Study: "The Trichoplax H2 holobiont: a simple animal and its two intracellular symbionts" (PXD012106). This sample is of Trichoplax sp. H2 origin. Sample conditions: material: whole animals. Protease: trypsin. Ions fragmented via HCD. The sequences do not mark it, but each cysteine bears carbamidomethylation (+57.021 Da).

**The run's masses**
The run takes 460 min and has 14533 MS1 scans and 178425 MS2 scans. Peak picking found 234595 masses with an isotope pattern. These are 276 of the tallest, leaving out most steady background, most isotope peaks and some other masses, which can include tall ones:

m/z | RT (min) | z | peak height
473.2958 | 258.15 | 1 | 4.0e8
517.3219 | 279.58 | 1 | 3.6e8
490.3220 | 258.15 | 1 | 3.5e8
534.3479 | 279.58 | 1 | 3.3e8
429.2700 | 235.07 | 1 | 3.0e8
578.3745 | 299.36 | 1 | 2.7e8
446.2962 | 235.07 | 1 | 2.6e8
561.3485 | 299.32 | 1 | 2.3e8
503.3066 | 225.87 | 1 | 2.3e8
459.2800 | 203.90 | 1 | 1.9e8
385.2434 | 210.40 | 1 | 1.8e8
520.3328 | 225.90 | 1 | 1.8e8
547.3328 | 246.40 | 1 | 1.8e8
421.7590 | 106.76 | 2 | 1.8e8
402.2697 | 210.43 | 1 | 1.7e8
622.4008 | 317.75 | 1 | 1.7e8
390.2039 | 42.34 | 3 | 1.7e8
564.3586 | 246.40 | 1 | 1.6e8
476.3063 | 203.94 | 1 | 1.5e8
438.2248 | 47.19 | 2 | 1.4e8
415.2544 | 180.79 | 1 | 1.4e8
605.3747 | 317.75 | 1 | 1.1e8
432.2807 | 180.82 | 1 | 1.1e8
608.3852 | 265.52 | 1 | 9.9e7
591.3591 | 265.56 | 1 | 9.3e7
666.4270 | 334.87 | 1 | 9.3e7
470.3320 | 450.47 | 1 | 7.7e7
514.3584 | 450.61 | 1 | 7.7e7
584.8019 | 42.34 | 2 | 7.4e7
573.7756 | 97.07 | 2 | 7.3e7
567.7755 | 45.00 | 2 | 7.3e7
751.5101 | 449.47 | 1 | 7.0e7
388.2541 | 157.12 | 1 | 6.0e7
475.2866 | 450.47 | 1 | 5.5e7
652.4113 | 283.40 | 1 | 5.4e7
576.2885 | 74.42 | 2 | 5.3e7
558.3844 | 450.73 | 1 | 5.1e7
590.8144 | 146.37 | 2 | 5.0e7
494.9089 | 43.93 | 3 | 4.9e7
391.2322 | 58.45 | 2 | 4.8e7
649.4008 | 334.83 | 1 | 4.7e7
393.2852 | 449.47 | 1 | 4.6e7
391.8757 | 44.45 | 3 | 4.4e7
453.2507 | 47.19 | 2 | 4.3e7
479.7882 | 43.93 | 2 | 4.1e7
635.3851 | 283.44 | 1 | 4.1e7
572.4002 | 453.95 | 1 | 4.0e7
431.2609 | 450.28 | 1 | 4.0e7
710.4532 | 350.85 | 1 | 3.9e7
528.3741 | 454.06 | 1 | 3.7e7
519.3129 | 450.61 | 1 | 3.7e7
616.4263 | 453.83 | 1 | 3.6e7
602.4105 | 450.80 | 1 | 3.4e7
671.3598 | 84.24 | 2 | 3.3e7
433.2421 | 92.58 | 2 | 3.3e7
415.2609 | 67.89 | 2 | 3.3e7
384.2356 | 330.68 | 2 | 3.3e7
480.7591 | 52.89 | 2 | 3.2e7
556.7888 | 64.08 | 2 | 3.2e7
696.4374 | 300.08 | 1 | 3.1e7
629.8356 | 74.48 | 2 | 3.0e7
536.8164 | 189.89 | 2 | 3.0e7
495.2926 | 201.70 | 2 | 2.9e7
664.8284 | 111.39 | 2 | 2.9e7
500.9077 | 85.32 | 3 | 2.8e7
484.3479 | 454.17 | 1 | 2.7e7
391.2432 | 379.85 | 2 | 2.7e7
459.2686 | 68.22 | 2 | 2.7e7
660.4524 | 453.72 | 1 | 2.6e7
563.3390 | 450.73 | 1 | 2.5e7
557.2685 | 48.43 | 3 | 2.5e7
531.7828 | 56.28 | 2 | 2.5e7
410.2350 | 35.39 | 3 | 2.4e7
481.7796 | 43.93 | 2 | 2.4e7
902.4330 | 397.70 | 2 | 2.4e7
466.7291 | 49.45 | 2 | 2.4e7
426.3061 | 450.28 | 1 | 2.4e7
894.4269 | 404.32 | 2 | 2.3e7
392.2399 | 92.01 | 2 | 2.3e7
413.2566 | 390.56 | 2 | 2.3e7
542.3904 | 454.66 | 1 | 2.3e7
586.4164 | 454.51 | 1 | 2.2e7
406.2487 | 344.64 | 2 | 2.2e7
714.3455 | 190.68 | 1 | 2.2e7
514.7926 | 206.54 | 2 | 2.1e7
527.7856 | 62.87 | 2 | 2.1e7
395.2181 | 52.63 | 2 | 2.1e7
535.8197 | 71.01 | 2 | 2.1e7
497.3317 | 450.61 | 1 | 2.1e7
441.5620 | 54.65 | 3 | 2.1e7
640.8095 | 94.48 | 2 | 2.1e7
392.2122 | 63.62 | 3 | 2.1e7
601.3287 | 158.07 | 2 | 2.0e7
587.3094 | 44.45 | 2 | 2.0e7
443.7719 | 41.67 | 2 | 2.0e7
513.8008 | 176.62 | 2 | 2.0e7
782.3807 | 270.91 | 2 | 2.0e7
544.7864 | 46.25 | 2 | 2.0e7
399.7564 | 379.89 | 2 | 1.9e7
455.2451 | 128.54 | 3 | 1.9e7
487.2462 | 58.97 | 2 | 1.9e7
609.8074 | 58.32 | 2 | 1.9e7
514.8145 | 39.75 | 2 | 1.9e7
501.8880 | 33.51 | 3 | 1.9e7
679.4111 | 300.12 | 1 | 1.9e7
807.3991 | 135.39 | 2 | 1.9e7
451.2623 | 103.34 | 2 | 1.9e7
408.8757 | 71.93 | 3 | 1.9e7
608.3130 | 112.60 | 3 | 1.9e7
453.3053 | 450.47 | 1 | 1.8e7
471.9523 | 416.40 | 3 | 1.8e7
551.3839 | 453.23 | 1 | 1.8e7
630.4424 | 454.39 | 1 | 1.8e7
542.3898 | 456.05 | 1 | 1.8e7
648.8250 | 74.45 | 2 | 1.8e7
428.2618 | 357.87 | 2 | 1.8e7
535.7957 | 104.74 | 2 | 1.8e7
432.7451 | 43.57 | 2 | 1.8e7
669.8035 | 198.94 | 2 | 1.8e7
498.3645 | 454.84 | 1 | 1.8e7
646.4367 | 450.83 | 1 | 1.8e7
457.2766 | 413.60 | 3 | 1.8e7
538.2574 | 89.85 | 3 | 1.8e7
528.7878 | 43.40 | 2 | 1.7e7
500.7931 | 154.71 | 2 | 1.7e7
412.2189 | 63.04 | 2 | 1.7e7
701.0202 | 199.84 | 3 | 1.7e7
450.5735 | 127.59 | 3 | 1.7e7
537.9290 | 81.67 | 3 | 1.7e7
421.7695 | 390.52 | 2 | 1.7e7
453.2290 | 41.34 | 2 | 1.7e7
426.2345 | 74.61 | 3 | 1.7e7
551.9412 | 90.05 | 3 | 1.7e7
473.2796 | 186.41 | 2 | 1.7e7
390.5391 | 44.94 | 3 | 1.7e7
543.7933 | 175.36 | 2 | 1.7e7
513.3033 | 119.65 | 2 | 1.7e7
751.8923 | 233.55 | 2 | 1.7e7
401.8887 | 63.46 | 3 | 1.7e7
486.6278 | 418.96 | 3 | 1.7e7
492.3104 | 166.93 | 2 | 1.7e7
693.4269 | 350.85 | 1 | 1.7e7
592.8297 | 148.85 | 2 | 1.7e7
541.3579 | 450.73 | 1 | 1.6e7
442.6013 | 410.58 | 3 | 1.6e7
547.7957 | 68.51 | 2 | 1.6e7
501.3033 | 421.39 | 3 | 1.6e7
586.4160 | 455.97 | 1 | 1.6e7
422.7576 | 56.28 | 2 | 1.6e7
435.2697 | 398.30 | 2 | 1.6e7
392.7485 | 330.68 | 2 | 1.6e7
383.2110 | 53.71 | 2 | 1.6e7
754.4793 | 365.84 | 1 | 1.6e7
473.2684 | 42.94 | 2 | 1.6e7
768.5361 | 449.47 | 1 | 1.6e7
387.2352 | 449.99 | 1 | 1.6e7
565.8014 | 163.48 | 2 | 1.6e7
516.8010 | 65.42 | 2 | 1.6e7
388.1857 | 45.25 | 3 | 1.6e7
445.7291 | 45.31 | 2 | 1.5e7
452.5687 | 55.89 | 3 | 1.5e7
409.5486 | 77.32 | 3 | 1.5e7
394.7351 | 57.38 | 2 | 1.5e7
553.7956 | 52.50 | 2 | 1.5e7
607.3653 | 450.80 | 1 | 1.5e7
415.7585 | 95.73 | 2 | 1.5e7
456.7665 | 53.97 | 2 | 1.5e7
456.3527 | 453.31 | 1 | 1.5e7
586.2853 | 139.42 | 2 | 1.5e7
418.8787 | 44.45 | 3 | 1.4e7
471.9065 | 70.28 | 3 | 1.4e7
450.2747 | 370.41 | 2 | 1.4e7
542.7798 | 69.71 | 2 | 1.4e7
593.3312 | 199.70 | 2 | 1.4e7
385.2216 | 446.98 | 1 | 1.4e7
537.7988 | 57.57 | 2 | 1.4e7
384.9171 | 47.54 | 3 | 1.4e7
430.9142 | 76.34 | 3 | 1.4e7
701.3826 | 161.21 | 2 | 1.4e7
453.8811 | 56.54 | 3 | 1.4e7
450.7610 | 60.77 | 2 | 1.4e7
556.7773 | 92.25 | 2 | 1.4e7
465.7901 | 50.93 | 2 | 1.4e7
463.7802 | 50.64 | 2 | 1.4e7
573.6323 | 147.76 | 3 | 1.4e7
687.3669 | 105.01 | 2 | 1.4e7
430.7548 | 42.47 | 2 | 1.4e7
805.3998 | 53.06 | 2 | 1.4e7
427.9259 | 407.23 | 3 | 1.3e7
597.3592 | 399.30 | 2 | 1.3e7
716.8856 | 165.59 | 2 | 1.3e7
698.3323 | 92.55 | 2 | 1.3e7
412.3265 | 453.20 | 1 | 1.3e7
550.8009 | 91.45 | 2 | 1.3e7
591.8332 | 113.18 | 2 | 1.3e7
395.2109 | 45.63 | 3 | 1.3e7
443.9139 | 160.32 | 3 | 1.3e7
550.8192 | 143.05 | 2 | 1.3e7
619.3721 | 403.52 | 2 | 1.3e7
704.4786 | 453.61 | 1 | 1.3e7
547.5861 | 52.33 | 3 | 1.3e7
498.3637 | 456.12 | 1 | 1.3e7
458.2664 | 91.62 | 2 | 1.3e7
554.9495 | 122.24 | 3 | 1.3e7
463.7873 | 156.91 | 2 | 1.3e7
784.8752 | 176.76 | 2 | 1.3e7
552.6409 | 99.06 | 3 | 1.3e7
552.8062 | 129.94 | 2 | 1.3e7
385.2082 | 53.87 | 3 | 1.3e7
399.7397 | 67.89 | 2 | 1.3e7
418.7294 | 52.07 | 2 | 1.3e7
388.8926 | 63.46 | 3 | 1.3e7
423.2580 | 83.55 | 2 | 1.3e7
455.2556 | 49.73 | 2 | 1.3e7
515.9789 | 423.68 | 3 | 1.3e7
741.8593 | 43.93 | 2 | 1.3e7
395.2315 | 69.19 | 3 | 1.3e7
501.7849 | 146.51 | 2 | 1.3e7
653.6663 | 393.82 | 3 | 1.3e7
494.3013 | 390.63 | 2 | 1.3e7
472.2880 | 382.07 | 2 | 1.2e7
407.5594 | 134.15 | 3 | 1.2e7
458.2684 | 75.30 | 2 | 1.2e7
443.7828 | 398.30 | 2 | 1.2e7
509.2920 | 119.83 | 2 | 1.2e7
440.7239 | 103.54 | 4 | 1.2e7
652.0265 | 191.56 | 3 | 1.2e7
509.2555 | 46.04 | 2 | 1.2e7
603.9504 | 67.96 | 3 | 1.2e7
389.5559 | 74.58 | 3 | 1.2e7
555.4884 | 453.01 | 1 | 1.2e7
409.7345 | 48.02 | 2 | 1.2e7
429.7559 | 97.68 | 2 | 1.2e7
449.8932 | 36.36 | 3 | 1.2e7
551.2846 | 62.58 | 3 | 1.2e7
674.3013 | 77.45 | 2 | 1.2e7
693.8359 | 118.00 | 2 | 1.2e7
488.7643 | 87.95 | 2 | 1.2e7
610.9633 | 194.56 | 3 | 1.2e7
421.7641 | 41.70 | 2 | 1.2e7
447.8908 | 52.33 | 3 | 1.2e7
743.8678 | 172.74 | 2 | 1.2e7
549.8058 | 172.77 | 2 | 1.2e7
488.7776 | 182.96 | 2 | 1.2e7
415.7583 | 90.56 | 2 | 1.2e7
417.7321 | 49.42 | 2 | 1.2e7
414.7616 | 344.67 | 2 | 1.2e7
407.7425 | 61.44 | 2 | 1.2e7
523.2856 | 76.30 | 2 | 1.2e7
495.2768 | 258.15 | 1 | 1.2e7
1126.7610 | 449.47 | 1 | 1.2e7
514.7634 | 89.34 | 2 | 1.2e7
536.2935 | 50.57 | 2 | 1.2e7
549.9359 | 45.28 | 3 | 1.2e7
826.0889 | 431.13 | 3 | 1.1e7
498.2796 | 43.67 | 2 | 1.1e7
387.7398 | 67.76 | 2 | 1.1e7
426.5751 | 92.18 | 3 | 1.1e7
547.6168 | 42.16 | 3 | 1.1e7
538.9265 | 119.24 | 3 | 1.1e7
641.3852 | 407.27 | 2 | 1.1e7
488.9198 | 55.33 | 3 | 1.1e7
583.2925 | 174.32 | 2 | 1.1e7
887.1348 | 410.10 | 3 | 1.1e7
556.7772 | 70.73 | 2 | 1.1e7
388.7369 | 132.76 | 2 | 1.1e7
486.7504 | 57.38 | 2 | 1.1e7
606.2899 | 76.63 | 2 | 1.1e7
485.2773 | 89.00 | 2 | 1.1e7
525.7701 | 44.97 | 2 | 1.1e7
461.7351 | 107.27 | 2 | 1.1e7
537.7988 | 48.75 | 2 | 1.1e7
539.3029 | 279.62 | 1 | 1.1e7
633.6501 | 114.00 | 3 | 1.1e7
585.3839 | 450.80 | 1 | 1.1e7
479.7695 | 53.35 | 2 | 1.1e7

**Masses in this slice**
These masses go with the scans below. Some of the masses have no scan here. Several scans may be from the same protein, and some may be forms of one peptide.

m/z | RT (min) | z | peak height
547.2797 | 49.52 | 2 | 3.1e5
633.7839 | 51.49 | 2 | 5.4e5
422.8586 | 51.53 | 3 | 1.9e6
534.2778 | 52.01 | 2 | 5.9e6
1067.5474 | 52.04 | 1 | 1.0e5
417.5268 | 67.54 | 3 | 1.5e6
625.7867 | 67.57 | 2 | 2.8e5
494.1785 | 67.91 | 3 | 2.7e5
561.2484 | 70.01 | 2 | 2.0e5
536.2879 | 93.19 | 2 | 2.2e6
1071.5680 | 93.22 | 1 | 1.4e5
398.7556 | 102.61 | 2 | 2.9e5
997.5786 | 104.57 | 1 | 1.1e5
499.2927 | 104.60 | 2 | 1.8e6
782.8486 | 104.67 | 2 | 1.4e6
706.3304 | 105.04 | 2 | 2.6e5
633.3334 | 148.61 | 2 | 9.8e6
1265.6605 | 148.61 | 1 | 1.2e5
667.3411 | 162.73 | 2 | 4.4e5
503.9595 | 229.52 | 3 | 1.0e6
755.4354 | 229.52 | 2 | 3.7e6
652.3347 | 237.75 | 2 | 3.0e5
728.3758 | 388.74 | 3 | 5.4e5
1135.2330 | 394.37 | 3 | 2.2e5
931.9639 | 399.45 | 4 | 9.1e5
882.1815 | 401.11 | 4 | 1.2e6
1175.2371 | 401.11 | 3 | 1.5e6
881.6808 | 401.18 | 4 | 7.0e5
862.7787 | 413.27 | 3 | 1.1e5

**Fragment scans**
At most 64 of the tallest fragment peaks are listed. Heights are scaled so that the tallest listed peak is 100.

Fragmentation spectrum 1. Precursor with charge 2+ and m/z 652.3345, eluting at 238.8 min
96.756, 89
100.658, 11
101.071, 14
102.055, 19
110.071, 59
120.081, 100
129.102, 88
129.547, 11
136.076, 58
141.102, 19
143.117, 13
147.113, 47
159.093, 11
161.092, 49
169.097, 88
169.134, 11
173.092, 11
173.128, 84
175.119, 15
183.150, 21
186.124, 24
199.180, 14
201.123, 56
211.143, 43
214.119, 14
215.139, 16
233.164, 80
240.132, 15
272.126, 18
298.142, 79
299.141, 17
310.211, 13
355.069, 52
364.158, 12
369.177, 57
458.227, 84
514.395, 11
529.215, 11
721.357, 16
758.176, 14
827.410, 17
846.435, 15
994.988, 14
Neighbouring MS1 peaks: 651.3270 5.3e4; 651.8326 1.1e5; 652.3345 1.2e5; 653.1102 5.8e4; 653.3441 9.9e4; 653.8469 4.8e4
Interpreted peaks: no ion series assigned
Suggested sequence: unidentified

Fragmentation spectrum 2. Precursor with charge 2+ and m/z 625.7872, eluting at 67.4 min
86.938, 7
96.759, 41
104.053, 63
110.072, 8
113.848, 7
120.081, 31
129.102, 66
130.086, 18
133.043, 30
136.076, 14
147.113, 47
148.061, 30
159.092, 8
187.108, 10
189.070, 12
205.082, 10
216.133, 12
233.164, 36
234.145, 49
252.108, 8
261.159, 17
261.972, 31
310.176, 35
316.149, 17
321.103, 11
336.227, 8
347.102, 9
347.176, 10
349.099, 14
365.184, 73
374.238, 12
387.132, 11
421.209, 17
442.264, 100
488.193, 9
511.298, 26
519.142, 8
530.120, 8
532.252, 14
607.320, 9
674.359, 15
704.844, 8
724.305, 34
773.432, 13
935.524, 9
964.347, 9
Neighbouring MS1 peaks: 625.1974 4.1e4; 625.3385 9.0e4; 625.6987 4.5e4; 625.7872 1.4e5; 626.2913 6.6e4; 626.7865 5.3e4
Interpreted peaks:
ion	m/z
y1 +K	147.113
y3 +NL	374.238
y4 +H	511.298
y5 +Y	674.359
y6 +V	773.432
b2 +MG	189.070
b3 +C	349.099
y1-18	129.102
y1-17	130.086
a3	321.103
int(GCE)	347.102
immonium M	104.053
immonium H	110.072
immonium C(cam)	133.043
immonium Y	136.076
Suggested sequence: MGCEVYHNLK (high)

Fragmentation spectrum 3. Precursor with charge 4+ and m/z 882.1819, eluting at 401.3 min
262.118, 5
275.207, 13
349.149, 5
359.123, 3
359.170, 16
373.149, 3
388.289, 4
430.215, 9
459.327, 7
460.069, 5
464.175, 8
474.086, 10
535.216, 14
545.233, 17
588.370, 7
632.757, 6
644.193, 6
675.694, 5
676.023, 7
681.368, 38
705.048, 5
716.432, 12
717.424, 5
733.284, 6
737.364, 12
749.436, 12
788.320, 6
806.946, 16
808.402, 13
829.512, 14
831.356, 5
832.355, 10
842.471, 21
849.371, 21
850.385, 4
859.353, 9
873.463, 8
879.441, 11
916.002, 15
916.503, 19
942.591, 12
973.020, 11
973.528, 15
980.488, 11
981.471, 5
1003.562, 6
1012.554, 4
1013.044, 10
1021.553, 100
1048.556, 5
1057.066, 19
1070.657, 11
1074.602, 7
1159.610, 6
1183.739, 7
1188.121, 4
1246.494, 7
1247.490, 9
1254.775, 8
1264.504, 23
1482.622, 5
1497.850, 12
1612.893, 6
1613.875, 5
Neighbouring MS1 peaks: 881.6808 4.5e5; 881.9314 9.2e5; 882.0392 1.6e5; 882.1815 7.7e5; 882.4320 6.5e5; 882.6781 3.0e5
Interpreted peaks:
ion	m/z
y2 +KK	275.207
y3 +I	388.289
y4 +A	459.327
y5 +E	588.370
y6 +Q	716.432
y7 +L	829.512
y8 +L	942.591
y9 +Q	1070.657
y10 +L	1183.739
y11 +A	1254.775
y14 +GGE	1497.850
y14^2+	749.436
y15 +D	1612.893
y15^2+	806.946
y16^2+ +A	842.471
y17^2+ +F	916.002
y18^2+ +N	973.020
y19^2+ +P	1021.553
y19^3+	681.368
y20^2+ +A	1057.066
y20^3+	705.048
b3 +YGQ	349.149
b4 +D	464.175
b5 +A	535.216
b8 +TNV	849.371
b13	1264.504
b15 +FA	1482.622
y19-18^2+	1012.554
y19-17^2+	1013.044
y20-17^2+	1048.556
b7-17	733.284
b8-18	831.356
b8-17	832.355
b13-18	1246.494
b13-17	1247.490
int(NF)	262.118
int(PNF)	359.170
int(PNFAD)	545.233
y17^2+ iso1	916.503
y18^2+ iso1	973.528
Suggested sequence: YGQDATNVGDEGGFAPNFADGGEALQLLQEAIKK with an M+2 precursor (high)

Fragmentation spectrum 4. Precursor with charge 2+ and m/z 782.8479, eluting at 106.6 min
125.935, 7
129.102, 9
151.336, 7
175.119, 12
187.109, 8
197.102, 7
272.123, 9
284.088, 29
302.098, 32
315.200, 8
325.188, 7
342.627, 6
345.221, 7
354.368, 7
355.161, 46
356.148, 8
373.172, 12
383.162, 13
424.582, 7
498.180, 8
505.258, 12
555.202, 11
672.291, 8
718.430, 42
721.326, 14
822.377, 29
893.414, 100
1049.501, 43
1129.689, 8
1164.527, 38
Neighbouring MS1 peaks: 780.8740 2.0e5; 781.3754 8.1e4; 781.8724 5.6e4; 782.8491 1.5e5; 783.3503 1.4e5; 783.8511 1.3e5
Interpreted peaks:
ion	m/z
y1 +R	175.119
y3 +AV	345.221
y4 +C	505.258
y6 +SE	721.326
y7 +T	822.377
y8 +A	893.414
y10 +GV	1049.501
y11 +D	1164.527
b3 +EGD	302.098
b7	672.291
b3-18	284.088
b5-18	498.180
b6-18	555.202
int(GDV)	272.123
Suggested sequence: EGDVDGVATSECAVR (medium)

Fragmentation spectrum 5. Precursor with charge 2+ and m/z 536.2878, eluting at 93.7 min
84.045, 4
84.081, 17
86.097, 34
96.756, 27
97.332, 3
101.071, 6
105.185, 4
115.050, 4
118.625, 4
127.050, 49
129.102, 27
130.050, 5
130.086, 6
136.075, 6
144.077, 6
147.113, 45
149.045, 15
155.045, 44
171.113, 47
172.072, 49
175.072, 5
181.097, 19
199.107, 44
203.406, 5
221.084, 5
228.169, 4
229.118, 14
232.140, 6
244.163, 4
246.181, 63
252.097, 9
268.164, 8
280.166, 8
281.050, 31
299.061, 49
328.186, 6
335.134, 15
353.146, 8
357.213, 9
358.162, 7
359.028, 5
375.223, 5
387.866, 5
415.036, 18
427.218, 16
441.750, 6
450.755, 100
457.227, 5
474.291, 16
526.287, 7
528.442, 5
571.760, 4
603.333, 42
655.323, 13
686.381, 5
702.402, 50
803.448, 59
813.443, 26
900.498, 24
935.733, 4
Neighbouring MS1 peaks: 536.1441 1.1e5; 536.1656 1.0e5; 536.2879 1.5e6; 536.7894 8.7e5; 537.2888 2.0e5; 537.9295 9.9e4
Interpreted peaks:
ion	m/z
y1 +K	147.113
y2 +V	246.181
y3 +E	375.223
y4 +V	474.291
y5 +E	603.333
y6 +V	702.402
y7 +T	803.448
y8 +P	900.498
y8^2+	450.755
b2 +GN	172.072
y1-18	129.102
y1-17	130.086
y2-18	228.169
y3-18	357.213
y8-18^2+	441.750
b2-17	155.045
b3-17	252.097
b4-17	353.146
a2	144.077
int(PT-28)	171.113
int(PT-18)	181.097
int(PT)	199.107
int(VE)	229.118
int(VEV)	328.186
int(EVE)	358.162
int(PTVE)	427.218
int(VEVE)	457.227
int(PTVEV)	526.287
immonium E-18	84.045
immonium K-17	84.081
Suggested sequence: GNPTVEVEVK (high)

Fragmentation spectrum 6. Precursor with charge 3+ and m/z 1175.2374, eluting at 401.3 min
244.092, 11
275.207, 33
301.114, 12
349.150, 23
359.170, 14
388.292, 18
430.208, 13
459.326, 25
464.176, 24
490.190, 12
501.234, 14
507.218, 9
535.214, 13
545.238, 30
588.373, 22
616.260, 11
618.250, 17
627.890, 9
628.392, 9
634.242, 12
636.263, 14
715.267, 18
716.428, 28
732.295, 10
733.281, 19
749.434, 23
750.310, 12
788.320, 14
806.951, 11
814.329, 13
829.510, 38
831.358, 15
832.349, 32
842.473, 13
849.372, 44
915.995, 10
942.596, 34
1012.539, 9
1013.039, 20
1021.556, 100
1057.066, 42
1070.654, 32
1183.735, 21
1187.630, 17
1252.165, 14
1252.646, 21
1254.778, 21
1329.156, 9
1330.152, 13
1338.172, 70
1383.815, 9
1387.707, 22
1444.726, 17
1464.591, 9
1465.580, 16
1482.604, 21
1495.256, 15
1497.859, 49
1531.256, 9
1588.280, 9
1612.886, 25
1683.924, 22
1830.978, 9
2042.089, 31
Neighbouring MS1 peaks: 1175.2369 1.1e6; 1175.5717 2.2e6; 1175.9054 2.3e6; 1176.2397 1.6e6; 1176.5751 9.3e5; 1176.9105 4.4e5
Interpreted peaks:
ion	m/z
y2 +KK	275.207
y3 +I	388.292
y4 +A	459.326
y5 +E	588.373
y6 +Q	716.428
y7 +L	829.510
y8 +L	942.596
y9 +Q	1070.654
y10 +L	1183.735
y11 +A	1254.778
y11^2+	627.890
y12 +E	1383.815
y14 +GG	1497.859
y14^2+	749.434
y15 +D	1612.886
y15^2+	806.951
y16 +A	1683.924
y16^2+	842.473
y17 +F	1830.978
y17^2+	915.995
y19 +PN	2042.089
y19^2+	1021.556
y20^2+ +A	1057.066
y23^2+ +GGF	1187.630
y24^2+ +E	1252.165
y26^2+ +GD	1338.172
y27^2+ +V	1387.707
y28^2+ +N	1444.726
y29^2+ +T	1495.256
y31^2+ +DA	1588.280
b3 +YGQ	349.150
b4 +D	464.176
b5 +A	535.214
b6 +T	636.263
b7 +N	750.310
b8 +V	849.372
b15	1482.604
y19-18^2+	1012.539
y19-17^2+	1013.039
y26-18^2+	1329.156
b6-18	618.250
b7-18	732.295
b7-17	733.281
b8-18	831.358
b8-17	832.349
b15-18	1464.591
b15-17	1465.580
a5	507.218
int(QD)	244.092
int(GQD)	301.114
int(PNF)	359.170
int(FAPN)	430.208
int(PNFAD)	545.238
y11^2+ iso1	628.392
Suggested sequence: YGQDATNVGDEGGFAPNFADGGEALQLLQEAIKK (high)

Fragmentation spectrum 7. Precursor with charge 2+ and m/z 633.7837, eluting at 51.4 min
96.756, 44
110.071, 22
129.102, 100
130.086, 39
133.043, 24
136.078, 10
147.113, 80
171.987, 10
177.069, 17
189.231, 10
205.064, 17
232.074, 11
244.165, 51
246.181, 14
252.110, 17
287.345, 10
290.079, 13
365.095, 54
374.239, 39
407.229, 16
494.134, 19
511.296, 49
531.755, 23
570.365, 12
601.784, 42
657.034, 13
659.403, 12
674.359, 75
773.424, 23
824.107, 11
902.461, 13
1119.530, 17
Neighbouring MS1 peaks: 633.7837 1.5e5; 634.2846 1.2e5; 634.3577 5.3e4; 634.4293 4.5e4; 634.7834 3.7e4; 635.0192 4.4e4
Relative to scan 2, the neutral mass is about 15.99 Da heavier. The peaks in common include that scan's y1, y3, y4, y5 and y6. Shifted by that mass: scan 2's b2 to 205.064, b3 to 365.095.
Interpreted peaks:
ion	m/z
y1 +K	147.113
y3 +NL	374.239
y4 +H	511.296
y5 +Y	674.359
y6 +V	773.424
y7 +E	902.461
y8^2+ +C	531.755
y9 +G	1119.530
b2 +M(ox)G	205.064
b3 +C	365.095
b4 +E	494.134
y1-18	129.102
y1-17	130.086
a2	177.069
prec-64^2+	601.784
int(HN)	252.110
int(CE)	290.079
immonium H	110.071
immonium C(cam)	133.043
immonium Y	136.078
Suggested sequence: M(ox)GCEVYHNLK (high)

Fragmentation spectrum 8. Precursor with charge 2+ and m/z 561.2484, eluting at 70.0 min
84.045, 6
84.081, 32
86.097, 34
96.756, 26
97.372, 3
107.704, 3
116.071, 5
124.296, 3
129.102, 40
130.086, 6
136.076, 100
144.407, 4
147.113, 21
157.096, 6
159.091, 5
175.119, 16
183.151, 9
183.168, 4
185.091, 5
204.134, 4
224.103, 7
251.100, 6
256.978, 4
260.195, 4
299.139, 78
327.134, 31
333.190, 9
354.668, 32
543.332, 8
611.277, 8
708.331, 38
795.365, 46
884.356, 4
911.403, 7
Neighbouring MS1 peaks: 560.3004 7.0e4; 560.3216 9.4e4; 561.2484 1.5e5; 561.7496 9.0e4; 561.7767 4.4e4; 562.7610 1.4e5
Interpreted peaks:
ion	m/z
y1 +R	175.119
y5	611.277
y6 +P	708.331
y6^2+	354.668
y7 +S	795.365
b2 +YY	327.134
a2	299.139
int(SP-28)	157.096
int(SP)	185.091
immonium E-18	84.045
immonium Y	136.076
Suggested sequence: YYSPGYSER (high)

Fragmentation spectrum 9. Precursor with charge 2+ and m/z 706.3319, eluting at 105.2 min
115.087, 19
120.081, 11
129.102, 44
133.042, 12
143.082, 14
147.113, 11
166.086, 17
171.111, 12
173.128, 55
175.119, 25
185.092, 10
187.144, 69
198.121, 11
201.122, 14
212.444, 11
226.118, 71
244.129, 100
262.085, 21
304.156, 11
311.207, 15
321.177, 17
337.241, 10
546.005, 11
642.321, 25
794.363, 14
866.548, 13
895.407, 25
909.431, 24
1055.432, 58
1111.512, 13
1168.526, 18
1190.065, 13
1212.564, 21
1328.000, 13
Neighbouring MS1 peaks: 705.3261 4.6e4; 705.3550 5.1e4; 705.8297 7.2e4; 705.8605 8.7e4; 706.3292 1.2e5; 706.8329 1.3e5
Interpreted peaks:
ion	m/z
y1 +K	147.113
y3 +SS	321.177
y7	794.363
y8 +T	895.407
y9 +C	1055.432
y10 +L	1168.526
b2 +AA	143.082
b3 +T	244.129
y1-18	129.102
y3-17	304.156
b3-18	226.118
a2	115.087
int(LS-28)	173.128
int(LS)	201.122
int(CT)	262.085
immonium C(cam)	133.042
Suggested sequence: AATLCTACELSSK (high)

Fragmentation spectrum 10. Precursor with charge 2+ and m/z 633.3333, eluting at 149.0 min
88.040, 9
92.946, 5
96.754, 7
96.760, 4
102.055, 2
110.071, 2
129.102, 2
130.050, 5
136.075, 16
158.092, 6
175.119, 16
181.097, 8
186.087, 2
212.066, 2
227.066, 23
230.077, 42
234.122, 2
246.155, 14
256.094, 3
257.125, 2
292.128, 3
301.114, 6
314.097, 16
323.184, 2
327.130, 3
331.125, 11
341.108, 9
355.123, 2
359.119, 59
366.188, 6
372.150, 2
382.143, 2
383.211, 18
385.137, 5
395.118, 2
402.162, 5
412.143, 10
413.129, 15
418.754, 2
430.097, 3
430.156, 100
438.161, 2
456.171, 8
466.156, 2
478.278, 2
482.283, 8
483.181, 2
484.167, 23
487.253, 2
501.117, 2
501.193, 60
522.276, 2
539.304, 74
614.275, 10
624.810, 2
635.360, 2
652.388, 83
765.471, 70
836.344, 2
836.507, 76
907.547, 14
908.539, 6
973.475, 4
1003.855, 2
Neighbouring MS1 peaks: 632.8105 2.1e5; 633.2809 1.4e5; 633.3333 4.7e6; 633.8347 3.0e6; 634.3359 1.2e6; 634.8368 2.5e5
Interpreted peaks:
ion	m/z
y1 +R	175.119
y2 +A	246.155
y3 +H	383.211
y4 +V	482.283
y5 +G	539.304
y6 +L	652.388
y7 +I	765.471
y8 +A	836.507
y8^2+	418.754
y9 +A	907.547
b1 +(ac)-S	130.050
b3 +DN	359.119
b4 +A	430.156
b5 +A	501.193
b6 +I	614.275
y1-17	158.092
y3-17	366.188
y5-17	522.276
y6-17	635.360
b2-18	227.066
b3-18	341.108
b4-18	412.143
b4-17	413.129
b5-18	483.181
b5-17	484.167
a1	102.055
a3	331.125
a4	402.162
int(NA)	186.087
int(DN)	230.077
int(NAA)	257.125
int(DNA)	301.114
int(DNAA)	372.150
immonium D	88.040
immonium H	110.071
Suggested sequence: (ac)-SDNAAILGVHAR (high)

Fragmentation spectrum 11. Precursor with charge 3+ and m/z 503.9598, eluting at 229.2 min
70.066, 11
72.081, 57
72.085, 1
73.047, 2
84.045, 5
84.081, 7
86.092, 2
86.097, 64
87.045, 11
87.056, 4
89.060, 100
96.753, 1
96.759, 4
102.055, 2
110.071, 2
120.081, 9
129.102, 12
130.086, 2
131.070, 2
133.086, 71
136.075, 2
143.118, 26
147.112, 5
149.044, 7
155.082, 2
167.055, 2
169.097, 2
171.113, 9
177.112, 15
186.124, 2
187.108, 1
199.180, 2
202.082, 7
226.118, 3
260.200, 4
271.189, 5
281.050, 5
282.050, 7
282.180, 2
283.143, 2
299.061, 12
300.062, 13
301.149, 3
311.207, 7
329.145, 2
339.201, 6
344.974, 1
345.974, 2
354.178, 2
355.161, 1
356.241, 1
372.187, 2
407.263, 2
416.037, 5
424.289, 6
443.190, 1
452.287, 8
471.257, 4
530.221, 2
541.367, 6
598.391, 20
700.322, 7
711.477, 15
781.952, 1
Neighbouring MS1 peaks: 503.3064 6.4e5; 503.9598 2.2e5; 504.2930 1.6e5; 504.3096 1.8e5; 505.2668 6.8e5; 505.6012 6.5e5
Interpreted peaks:
ion	m/z
y1 +K	147.112
y2 +I	260.200
y5 +PAL	541.367
y5^2+	271.189
y6 +G	598.391
y7 +I	711.477
y7^2+	356.241
b2 +AV	171.113
b4 +SN	372.187
b5 +V	471.257
b7 +ND	700.322
y1-18	129.102
y1-17	130.086
b4-18	354.178
b4-17	355.161
a2	143.118
int(GPA)	226.118
int(PAL)	282.180
int(VSN)	301.149
int(VND)	329.145
int(IGPA)	339.201
int(NVND)	443.190
immonium P	70.066
immonium V	72.081
immonium K-17	84.081
immonium L/I	86.097
immonium N	87.056
Suggested sequence: AVSNVNDVIGPALIK (high)

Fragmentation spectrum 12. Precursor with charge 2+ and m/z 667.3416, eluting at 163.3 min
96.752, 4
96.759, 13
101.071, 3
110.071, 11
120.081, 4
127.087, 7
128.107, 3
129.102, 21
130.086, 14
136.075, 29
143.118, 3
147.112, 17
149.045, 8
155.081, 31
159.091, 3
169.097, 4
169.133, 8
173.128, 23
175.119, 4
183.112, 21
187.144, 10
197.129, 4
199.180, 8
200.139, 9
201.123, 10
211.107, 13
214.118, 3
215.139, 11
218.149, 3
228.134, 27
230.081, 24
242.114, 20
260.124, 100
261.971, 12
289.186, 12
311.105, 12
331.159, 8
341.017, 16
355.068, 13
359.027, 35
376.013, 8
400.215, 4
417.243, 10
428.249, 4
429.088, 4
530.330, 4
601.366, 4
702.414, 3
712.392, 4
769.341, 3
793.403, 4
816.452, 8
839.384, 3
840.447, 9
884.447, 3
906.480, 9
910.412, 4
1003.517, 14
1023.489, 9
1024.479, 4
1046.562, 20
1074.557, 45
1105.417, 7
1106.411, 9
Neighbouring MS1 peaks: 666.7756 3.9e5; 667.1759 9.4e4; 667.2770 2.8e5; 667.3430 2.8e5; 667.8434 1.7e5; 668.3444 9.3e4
Interpreted peaks:
ion	m/z
y3 +PGS	260.124
y4 +A	331.159
b6	712.392
b7 +Q	840.447
b8 +Y	1003.517
b9 +A	1074.557
y3-18	242.114
a2	199.180
a9	1046.562
immonium Q	101.071
immonium Y	136.075
Suggested sequence: LLDRVDQYAPGS (fairly high)

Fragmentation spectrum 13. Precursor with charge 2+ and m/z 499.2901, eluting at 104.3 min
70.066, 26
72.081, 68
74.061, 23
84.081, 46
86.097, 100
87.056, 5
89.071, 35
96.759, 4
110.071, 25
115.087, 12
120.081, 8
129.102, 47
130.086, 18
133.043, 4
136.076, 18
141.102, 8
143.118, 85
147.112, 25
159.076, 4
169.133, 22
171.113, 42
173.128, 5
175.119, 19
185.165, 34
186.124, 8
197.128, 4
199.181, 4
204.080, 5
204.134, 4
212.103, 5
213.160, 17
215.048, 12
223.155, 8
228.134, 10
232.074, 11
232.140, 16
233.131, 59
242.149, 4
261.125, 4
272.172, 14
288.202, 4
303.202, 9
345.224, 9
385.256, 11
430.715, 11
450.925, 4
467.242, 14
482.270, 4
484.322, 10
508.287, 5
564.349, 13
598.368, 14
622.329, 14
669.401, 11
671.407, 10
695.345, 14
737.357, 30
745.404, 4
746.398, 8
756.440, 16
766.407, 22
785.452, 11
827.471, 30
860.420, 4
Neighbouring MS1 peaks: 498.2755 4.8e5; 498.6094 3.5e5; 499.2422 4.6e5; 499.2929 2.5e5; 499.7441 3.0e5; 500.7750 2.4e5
Interpreted peaks:
ion	m/z
y1 +R	175.119
y2 +P	272.172
y3 +L	385.256
y4 +V	484.322
y5 +N	598.368
y6 +A	669.401
y7 +S	756.440
y8 +A	827.471
b2 +AV	171.113
b3 +A	242.149
a2	143.118
immonium P	70.066
immonium V	72.081
immonium L/I	86.097
immonium N	87.056
Suggested sequence: AVASANVLPR (fairly high)

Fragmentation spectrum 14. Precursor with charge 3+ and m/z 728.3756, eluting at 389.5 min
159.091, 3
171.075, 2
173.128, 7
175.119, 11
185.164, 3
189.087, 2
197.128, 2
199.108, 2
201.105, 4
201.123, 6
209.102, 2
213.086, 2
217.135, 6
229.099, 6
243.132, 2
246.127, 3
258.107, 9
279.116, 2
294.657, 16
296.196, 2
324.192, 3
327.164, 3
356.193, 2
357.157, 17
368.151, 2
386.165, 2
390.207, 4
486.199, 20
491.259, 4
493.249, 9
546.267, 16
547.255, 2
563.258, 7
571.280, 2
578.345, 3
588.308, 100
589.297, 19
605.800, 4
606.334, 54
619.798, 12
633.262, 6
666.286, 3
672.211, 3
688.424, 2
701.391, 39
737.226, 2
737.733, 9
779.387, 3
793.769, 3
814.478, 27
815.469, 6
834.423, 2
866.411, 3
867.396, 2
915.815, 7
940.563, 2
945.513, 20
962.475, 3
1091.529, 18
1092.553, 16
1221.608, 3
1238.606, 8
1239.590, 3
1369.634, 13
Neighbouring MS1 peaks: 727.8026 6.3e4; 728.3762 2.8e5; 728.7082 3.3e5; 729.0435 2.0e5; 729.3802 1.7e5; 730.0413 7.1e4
Interpreted peaks:
ion	m/z
y1 +R	175.119
y4 +GAS	390.207
y5 +T	491.259
y6 +P	588.308
y6^2+	294.657
y7 +L	701.391
y8 +I	814.478
y9 +M	945.513
y11 +EF	1221.608
b2 +HA	209.102
b5 +GNL	493.249
b6 +L	606.334
b8 +PM	834.423
b9 +Q	962.475
b10 +E	1091.529
b10^2+	546.267
b11 +F	1238.606
b11^2+	619.798
b12 +M	1369.634
y6-17	571.280
int(PT)	199.108
int(PM-28)	201.105
int(PM)	229.099
int(QE)	258.107
int(FM)	279.116
int(PTGA)	327.164
int(AGNL)	356.193
int(PMQ)	357.157
int(PMQE)	486.199
Suggested sequence: HAGNLLPMQEFMILPTGASR (high)

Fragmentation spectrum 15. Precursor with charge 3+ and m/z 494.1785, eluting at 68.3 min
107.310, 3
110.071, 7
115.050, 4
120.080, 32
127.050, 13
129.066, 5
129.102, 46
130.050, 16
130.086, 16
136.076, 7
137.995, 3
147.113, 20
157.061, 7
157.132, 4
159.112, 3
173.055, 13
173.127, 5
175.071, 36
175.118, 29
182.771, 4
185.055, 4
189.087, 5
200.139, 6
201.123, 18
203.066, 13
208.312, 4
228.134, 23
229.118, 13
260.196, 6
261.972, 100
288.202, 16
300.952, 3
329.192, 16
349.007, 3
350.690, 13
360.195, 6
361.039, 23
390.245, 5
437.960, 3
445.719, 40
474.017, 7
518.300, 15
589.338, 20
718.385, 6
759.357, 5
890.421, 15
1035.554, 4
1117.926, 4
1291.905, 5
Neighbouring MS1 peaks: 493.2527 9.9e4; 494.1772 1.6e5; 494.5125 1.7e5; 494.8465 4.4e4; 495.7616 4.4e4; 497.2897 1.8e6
Interpreted peaks: no ion series assigned
Suggested sequence: unidentified

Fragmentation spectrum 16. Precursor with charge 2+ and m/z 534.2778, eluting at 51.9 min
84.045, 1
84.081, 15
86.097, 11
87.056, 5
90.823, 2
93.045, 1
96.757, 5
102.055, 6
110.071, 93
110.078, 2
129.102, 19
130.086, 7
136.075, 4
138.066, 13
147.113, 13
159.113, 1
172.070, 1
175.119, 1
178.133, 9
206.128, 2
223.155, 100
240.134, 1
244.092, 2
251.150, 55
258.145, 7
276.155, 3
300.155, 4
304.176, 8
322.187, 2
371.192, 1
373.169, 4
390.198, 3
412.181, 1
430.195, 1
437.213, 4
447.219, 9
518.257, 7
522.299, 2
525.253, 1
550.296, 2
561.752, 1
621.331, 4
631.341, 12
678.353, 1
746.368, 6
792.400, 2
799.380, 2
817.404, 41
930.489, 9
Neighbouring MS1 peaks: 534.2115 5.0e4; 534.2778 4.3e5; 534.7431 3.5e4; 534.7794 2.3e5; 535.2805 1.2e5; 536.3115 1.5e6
Interpreted peaks:
ion	m/z
y1 +K	147.113
y2 +E	276.155
y3 +N	390.198
y4 +G	447.219
y5 +A	518.257
y6 +L	631.341
y7 +D	746.368
y8 +A	817.404
y9 +I	930.489
b2 +HI	251.150
b3 +A	322.187
b4 +D	437.213
b5 +L	550.296
b6 +A	621.331
b7 +G	678.353
b8 +N	792.400
y1-18	129.102
y1-17	130.086
y2-18	258.145
y3-17	373.169
y4-17	430.195
b3-18	304.176
a2	223.155
a5	522.299
int(GN)	172.070
int(NE)	244.092
int(IAD)	300.155
int(ADLA)	371.192
immonium E-18	84.045
immonium K-17	84.081
immonium L/I	86.097
immonium N	87.056
immonium E	102.055
immonium H	110.071
Suggested sequence: HIADLAGNEK (high)

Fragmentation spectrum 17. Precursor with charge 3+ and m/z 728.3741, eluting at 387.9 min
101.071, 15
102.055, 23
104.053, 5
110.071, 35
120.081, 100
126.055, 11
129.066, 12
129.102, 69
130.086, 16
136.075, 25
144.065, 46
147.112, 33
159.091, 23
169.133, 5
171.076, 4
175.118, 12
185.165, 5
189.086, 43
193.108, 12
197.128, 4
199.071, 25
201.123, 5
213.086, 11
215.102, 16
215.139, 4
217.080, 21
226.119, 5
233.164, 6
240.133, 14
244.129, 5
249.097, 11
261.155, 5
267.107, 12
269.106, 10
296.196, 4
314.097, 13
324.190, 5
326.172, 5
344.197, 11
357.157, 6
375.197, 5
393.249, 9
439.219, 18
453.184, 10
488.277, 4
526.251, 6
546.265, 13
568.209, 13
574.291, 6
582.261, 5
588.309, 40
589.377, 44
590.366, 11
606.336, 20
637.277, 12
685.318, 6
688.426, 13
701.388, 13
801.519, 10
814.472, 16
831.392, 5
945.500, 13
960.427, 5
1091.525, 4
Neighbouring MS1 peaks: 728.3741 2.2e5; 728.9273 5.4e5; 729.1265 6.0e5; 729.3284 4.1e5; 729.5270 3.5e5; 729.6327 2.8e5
The same precursor as scan 14, but 2 min earlier. Shared peaks include that scan's b6, b10, b10^2+, y1, y6, y7, y8 and y9.
Interpreted peaks:
ion	m/z
y1 +R	175.118
y6	588.309
y7 +L	701.388
y8 +I	814.472
y9 +M	945.500
b6	606.336
b10	1091.525
b10^2+	546.265
b12^2+ +FM	685.318
int(PMQ)	357.157
immonium Q	101.071
immonium E	102.055
immonium M	104.053
immonium H	110.071
immonium F	120.081
Suggested sequence: HAGNLLPMQEFMILPTGASR (fairly high)
Likely co-fragmented peptide: DTDWEHMPDLFFYRDPEEVEKEEQAQNNK/5 at m/z 728.73, with y1 147.112, b2 217.080, y2 261.155, y3 375.197, y5 574.291, y7 831.392, y8 960.427

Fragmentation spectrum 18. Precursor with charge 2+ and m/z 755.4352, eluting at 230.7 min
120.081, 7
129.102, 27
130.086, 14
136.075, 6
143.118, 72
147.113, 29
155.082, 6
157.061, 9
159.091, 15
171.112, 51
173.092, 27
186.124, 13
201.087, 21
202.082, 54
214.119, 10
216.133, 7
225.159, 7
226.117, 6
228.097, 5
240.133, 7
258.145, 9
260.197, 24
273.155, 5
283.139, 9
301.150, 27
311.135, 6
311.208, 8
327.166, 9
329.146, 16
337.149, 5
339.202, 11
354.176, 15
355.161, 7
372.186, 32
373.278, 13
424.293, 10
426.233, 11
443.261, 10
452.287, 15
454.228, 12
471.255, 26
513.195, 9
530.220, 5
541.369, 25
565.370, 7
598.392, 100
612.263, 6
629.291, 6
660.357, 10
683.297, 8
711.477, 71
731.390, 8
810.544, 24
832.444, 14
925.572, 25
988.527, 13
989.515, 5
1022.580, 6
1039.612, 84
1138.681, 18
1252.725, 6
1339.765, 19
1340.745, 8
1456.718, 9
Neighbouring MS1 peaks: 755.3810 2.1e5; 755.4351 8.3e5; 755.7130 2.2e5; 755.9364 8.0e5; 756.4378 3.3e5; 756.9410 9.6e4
The same neutral mass as scan 11, in a different charge state. Shared peaks include scan 11's b2, b4, b5, y1, y2, y5, y6 and y7.
Interpreted peaks:
ion	m/z
y1 +K	147.113
y2 +I	260.197
y3 +L	373.278
y5 +PA	541.369
y6 +G	598.392
y7 +I	711.477
y8 +V	810.544
y9 +D	925.572
y10 +N	1039.612
y11 +V	1138.681
y12 +N	1252.725
y13 +S	1339.765
b2 +AV	171.112
b3 +S	258.145
b4 +N	372.186
b5 +V	471.255
y1-18	129.102
y1-17	130.086
y10-17	1022.580
b3-18	240.133
b4-18	354.176
b4-17	355.161
b5-17	454.228
b7-17	683.297
a2	143.118
a5	443.261
int(GP)	155.082
int(NV-28)	186.124
int(SN)	202.082
int(NV)	214.119
int(GPA)	226.117
int(VSN-18)	283.139
int(VSN)	301.150
int(VND)	329.146
int(IGPA)	339.202
Suggested sequence: AVSNVNDVIGPALIK (high)
Likely co-fragmented peptide: AESSAFSKPNAWGVTAGDDLLK/3 at m/z 755.38, with b2 201.087, y6 660.357, y7 731.390, y8 832.444, y10 988.527

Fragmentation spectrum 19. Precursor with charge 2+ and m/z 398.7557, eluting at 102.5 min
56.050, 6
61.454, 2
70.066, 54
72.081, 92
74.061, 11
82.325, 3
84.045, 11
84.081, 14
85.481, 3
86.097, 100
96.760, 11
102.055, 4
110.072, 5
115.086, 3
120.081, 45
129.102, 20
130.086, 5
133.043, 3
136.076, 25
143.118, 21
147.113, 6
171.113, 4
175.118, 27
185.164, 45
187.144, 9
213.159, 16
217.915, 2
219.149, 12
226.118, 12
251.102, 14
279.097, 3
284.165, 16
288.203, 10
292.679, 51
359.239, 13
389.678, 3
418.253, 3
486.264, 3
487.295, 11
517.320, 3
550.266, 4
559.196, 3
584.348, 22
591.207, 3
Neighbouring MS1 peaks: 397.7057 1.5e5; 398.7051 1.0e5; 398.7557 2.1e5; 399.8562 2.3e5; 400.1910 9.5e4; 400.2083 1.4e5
Interpreted peaks:
ion	m/z
y1 +R	175.118
y3 +LA	359.239
y4 +Q	487.295
y5 +P	584.348
y5^2+	292.679
b2 +LV	213.159
y5-17^2+	284.165
a2	185.164
int(PQ)	226.118
immonium P	70.066
immonium V	72.081
immonium Q-17	84.045
immonium L/I	86.097
Suggested sequence: LVPQLAR (fairly high)

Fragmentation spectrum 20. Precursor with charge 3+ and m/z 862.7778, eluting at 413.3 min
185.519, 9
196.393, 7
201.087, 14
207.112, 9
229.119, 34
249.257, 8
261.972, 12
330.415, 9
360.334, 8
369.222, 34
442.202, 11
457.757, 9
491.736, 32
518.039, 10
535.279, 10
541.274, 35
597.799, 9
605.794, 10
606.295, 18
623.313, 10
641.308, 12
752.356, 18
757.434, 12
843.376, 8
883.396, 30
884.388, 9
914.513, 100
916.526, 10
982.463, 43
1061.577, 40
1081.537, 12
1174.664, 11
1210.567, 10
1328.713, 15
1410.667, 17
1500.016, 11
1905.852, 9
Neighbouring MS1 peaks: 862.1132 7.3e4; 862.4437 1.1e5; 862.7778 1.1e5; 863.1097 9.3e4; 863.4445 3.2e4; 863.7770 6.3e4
Interpreted peaks:
ion	m/z
y8	914.513
y8^2+	457.757
y9 +F	1061.577
y10 +I	1174.664
b6	623.313
b7 +E	752.356
b8 +M	883.396
b8^2+	442.202
b9 +V	982.463
b9^2+	491.736
b10 +V	1081.537
b10^2+	541.274
b11 +E	1210.567
b11^2+	605.794
b12^2+ +A	641.308
b13 +E	1410.667
int(AE)	201.087
int(DL)	229.119
b11^2+ iso1	606.295
Suggested sequence: HSVDLAEMVVEAEIFPAVLNCLK with an M+2 precursor (fairly high)

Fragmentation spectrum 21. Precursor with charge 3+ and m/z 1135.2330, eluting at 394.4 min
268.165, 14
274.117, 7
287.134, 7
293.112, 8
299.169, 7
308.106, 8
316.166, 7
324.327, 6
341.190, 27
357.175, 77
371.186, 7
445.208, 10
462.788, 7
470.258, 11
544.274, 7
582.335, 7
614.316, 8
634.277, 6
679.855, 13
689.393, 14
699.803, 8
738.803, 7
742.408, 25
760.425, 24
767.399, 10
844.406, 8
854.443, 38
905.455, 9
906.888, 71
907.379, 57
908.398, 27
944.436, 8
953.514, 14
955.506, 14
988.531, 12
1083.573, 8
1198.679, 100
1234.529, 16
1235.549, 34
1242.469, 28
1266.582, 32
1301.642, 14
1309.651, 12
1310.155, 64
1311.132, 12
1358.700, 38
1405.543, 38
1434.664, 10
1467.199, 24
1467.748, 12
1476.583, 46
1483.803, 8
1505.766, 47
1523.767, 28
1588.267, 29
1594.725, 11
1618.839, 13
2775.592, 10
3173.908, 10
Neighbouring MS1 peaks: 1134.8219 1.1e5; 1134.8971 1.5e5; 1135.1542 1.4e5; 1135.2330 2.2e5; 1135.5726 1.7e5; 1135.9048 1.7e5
Interpreted peaks:
ion	m/z
y6	742.408
y7 +Y	905.455
y10 +NSC	1266.582
y13 +NTI	1594.725
y22^2+	1309.651
b3 +VQE	357.175
b4 +I	470.258
b25-18^2+	1434.664
y22^2+ iso1	1310.155
Suggested sequence: VQEINAEPGTILHEYINTINSCYPEEIVR with an M+2 precursor (low); alternatively VQEIN(deam)AEPGTILHEYINTINSCYPEEIVR with an M+1 precursor (very low); alternatively VQEINAEPGTILHEYIN(deam)TINSCYPEEIVR with an M+1 precursor (very low)

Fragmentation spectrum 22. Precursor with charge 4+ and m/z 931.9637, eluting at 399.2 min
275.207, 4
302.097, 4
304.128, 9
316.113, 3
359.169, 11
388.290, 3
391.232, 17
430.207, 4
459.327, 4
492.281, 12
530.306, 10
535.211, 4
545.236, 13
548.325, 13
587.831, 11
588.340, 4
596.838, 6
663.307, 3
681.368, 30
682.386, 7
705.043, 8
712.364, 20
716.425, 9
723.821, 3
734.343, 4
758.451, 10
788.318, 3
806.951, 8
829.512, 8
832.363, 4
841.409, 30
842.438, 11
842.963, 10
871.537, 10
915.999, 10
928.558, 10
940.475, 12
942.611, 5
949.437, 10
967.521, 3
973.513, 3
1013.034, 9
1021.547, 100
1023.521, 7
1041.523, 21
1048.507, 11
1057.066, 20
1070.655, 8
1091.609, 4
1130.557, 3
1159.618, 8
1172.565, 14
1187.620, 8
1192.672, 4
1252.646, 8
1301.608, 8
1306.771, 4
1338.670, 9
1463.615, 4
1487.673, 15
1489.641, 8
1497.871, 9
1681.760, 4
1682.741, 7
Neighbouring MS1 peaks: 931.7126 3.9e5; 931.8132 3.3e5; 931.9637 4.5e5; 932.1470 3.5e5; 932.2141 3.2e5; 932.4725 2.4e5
Interpreted peaks:
ion	m/z
y2 +KK	275.207
y3 +I	388.290
y4 +A	459.327
y6 +QE	716.425
y7 +L	829.512
y9 +QL	1070.655
y14	1497.871
y15^2+ +D	806.951
y17^2+ +FA	915.999
y19^2+ +PN	1021.547
y19^3+	681.368
y20^2+ +A	1057.066
y20^3+	705.043
y23^2+ +GGF	1187.620
b6	663.307
b7 +A	734.343
b9 +TN	949.437
b10 +V	1048.507
b15	1463.615
b17 +FA	1681.760
y19-17^2+	1013.034
b7-17^2+	359.169
b17-18^2+	832.363
int(GDE)	302.097
int(FAPN)	430.207
int(PNFAD)	545.236
Suggested sequence: AKYGQDATNVGDEGGFAPNFADGGEALQLLQEAIKK with an M+2 precursor (high)

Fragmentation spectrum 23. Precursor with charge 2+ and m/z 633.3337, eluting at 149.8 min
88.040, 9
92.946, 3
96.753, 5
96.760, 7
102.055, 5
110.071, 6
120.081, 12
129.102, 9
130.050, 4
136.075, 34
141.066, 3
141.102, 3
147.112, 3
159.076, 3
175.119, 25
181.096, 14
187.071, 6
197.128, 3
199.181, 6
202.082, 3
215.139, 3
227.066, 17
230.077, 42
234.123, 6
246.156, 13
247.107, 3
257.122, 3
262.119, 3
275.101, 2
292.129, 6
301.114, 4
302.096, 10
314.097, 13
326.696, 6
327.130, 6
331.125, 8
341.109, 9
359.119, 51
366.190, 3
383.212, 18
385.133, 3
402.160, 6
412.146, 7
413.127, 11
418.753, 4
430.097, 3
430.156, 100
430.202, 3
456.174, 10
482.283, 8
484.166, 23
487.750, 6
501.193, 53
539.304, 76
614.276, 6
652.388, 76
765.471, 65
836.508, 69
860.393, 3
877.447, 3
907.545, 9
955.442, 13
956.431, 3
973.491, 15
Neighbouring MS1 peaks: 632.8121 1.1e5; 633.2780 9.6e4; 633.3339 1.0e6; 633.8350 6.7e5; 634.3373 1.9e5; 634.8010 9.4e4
The same precursor as scan 10. The peaks in common include scan 10's y3, y4, y5, y6, y7, y8, y8^2+ and y9.
Interpreted peaks:
ion	m/z
y1 +R	175.119
y2 +A	246.156
y3 +H	383.212
y4 +V	482.283
y5 +G	539.304
y6 +L	652.388
y6^2+	326.696
y7 +I	765.471
y8 +A	836.508
y8^2+	418.753
y9 +A	907.545
b1 +(ac)-S	130.050
b3 +DN	359.119
b4 +A	430.156
b5 +A	501.193
b6 +I	614.276
y3-17	366.190
b2-18	227.066
b3-18	341.109
b4-18	412.146
b4-17	413.127
b5-17	484.166
a1	102.055
a3	331.125
a4	402.160
int(DN-28)	202.082
int(DN)	230.077
int(NAA)	257.122
int(DNA)	301.114
immonium D	88.040
immonium H	110.071
Suggested sequence: (ac)-SDNAAILGVHAR (high)

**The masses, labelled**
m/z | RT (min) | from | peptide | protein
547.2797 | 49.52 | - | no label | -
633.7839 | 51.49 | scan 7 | M(ox)GCEVYHNLK | Enolase (B3RZY5)
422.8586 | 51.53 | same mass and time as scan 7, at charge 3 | M(ox)GCEVYHNLK | Enolase (B3RZY5)
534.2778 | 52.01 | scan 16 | HIADLAGNEK | Enolase (B3RZY5)
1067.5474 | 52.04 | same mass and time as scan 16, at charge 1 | HIADLAGNEK | Enolase (B3RZY5)
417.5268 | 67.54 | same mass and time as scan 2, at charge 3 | MGCEVYHNLK | Enolase (B3RZY5)
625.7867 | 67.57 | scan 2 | MGCEVYHNLK | Enolase (B3RZY5)
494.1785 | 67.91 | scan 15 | no label | -
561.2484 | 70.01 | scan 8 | YYSPGYSER | Sperm-associated antigen 6 (B3RQJ5)
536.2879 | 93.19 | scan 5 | GNPTVEVEVK | Enolase (B3RZY5)
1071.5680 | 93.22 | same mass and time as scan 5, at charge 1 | GNPTVEVEVK | Enolase (B3RZY5)
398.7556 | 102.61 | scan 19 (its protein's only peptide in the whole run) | LVPQLAR | Tetratricopeptide repeat protein 39C (B3S9Y3) (rests on one peptide)
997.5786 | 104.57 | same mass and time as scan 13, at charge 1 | AVASANVLPR | Sperm-associated antigen 6 (B3RQJ5)
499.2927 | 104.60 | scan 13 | AVASANVLPR | Sperm-associated antigen 6 (B3RQJ5)
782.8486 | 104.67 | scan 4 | EGDVDGVATSECAVR (uncertain) | -
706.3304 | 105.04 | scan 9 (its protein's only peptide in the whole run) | AATLCTACELSSK | Trafficking protein particle complex subunit 11 (B3S6B6) (rests on one peptide)
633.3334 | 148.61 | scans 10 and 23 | (ac)-SDNAAILGVHAR | Enolase (B3RZY5)
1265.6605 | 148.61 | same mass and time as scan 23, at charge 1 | (ac)-SDNAAILGVHAR | Enolase (B3RZY5)
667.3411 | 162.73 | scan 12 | LLDRVDQYAPGS | Sperm-associated antigen 6 (B3RQJ5)
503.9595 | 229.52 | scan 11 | AVSNVNDVIGPALIK | Enolase (B3RZY5)
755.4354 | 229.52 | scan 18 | AVSNVNDVIGPALIK | Enolase (B3RZY5)
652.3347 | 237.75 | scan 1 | no label | -
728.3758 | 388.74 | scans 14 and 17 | HAGNLLPMQEFMILPTGASR | Enolase (B3RZY5)
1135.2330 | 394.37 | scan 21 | VQEINAEPGTILHEYINTINSCYPEEIVR with an M+2 precursor (uncertain) | Sperm-associated antigen 6 (B3RQJ5)
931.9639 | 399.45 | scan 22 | AKYGQDATNVGDEGGFAPNFADGGEALQLLQEAIKK with an M+2 precursor | Enolase (B3RZY5)
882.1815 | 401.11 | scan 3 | YGQDATNVGDEGGFAPNFADGGEALQLLQEAIKK with an M+2 precursor | Enolase (B3RZY5)
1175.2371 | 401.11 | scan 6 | YGQDATNVGDEGGFAPNFADGGEALQLLQEAIKK | Enolase (B3RZY5)
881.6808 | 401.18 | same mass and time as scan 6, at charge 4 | YGQDATNVGDEGGFAPNFADGGEALQLLQEAIKK | Enolase (B3RZY5)
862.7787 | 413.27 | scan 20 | HSVDLAEMVVEAEIFPAVLNCLK with an M+2 precursor | Sperm-associated antigen 6 (B3RQJ5)

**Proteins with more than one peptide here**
- Scans 2, 3, 5, 6, 7, 10, 11, 14, 16, 17, 18, 22 and 23: 8 peptides of Enolase (TRIADDRAFT_37880, B3RZY5, Trichoplax adhaerens). These scans cover residues 2-13, 20-29, 69-83, 137-146, 162-181, 188-197 and 202-237 of its 436 residues.
- Scans 8, 12, 13, 20 and 21: 5 peptides of Sperm-associated antigen 6 (TRIADDRAFT_50106, B3RQJ5, Trichoplax adhaerens). These scans cover residues 239-261, 373-382 and 459-508 of its 508 residues.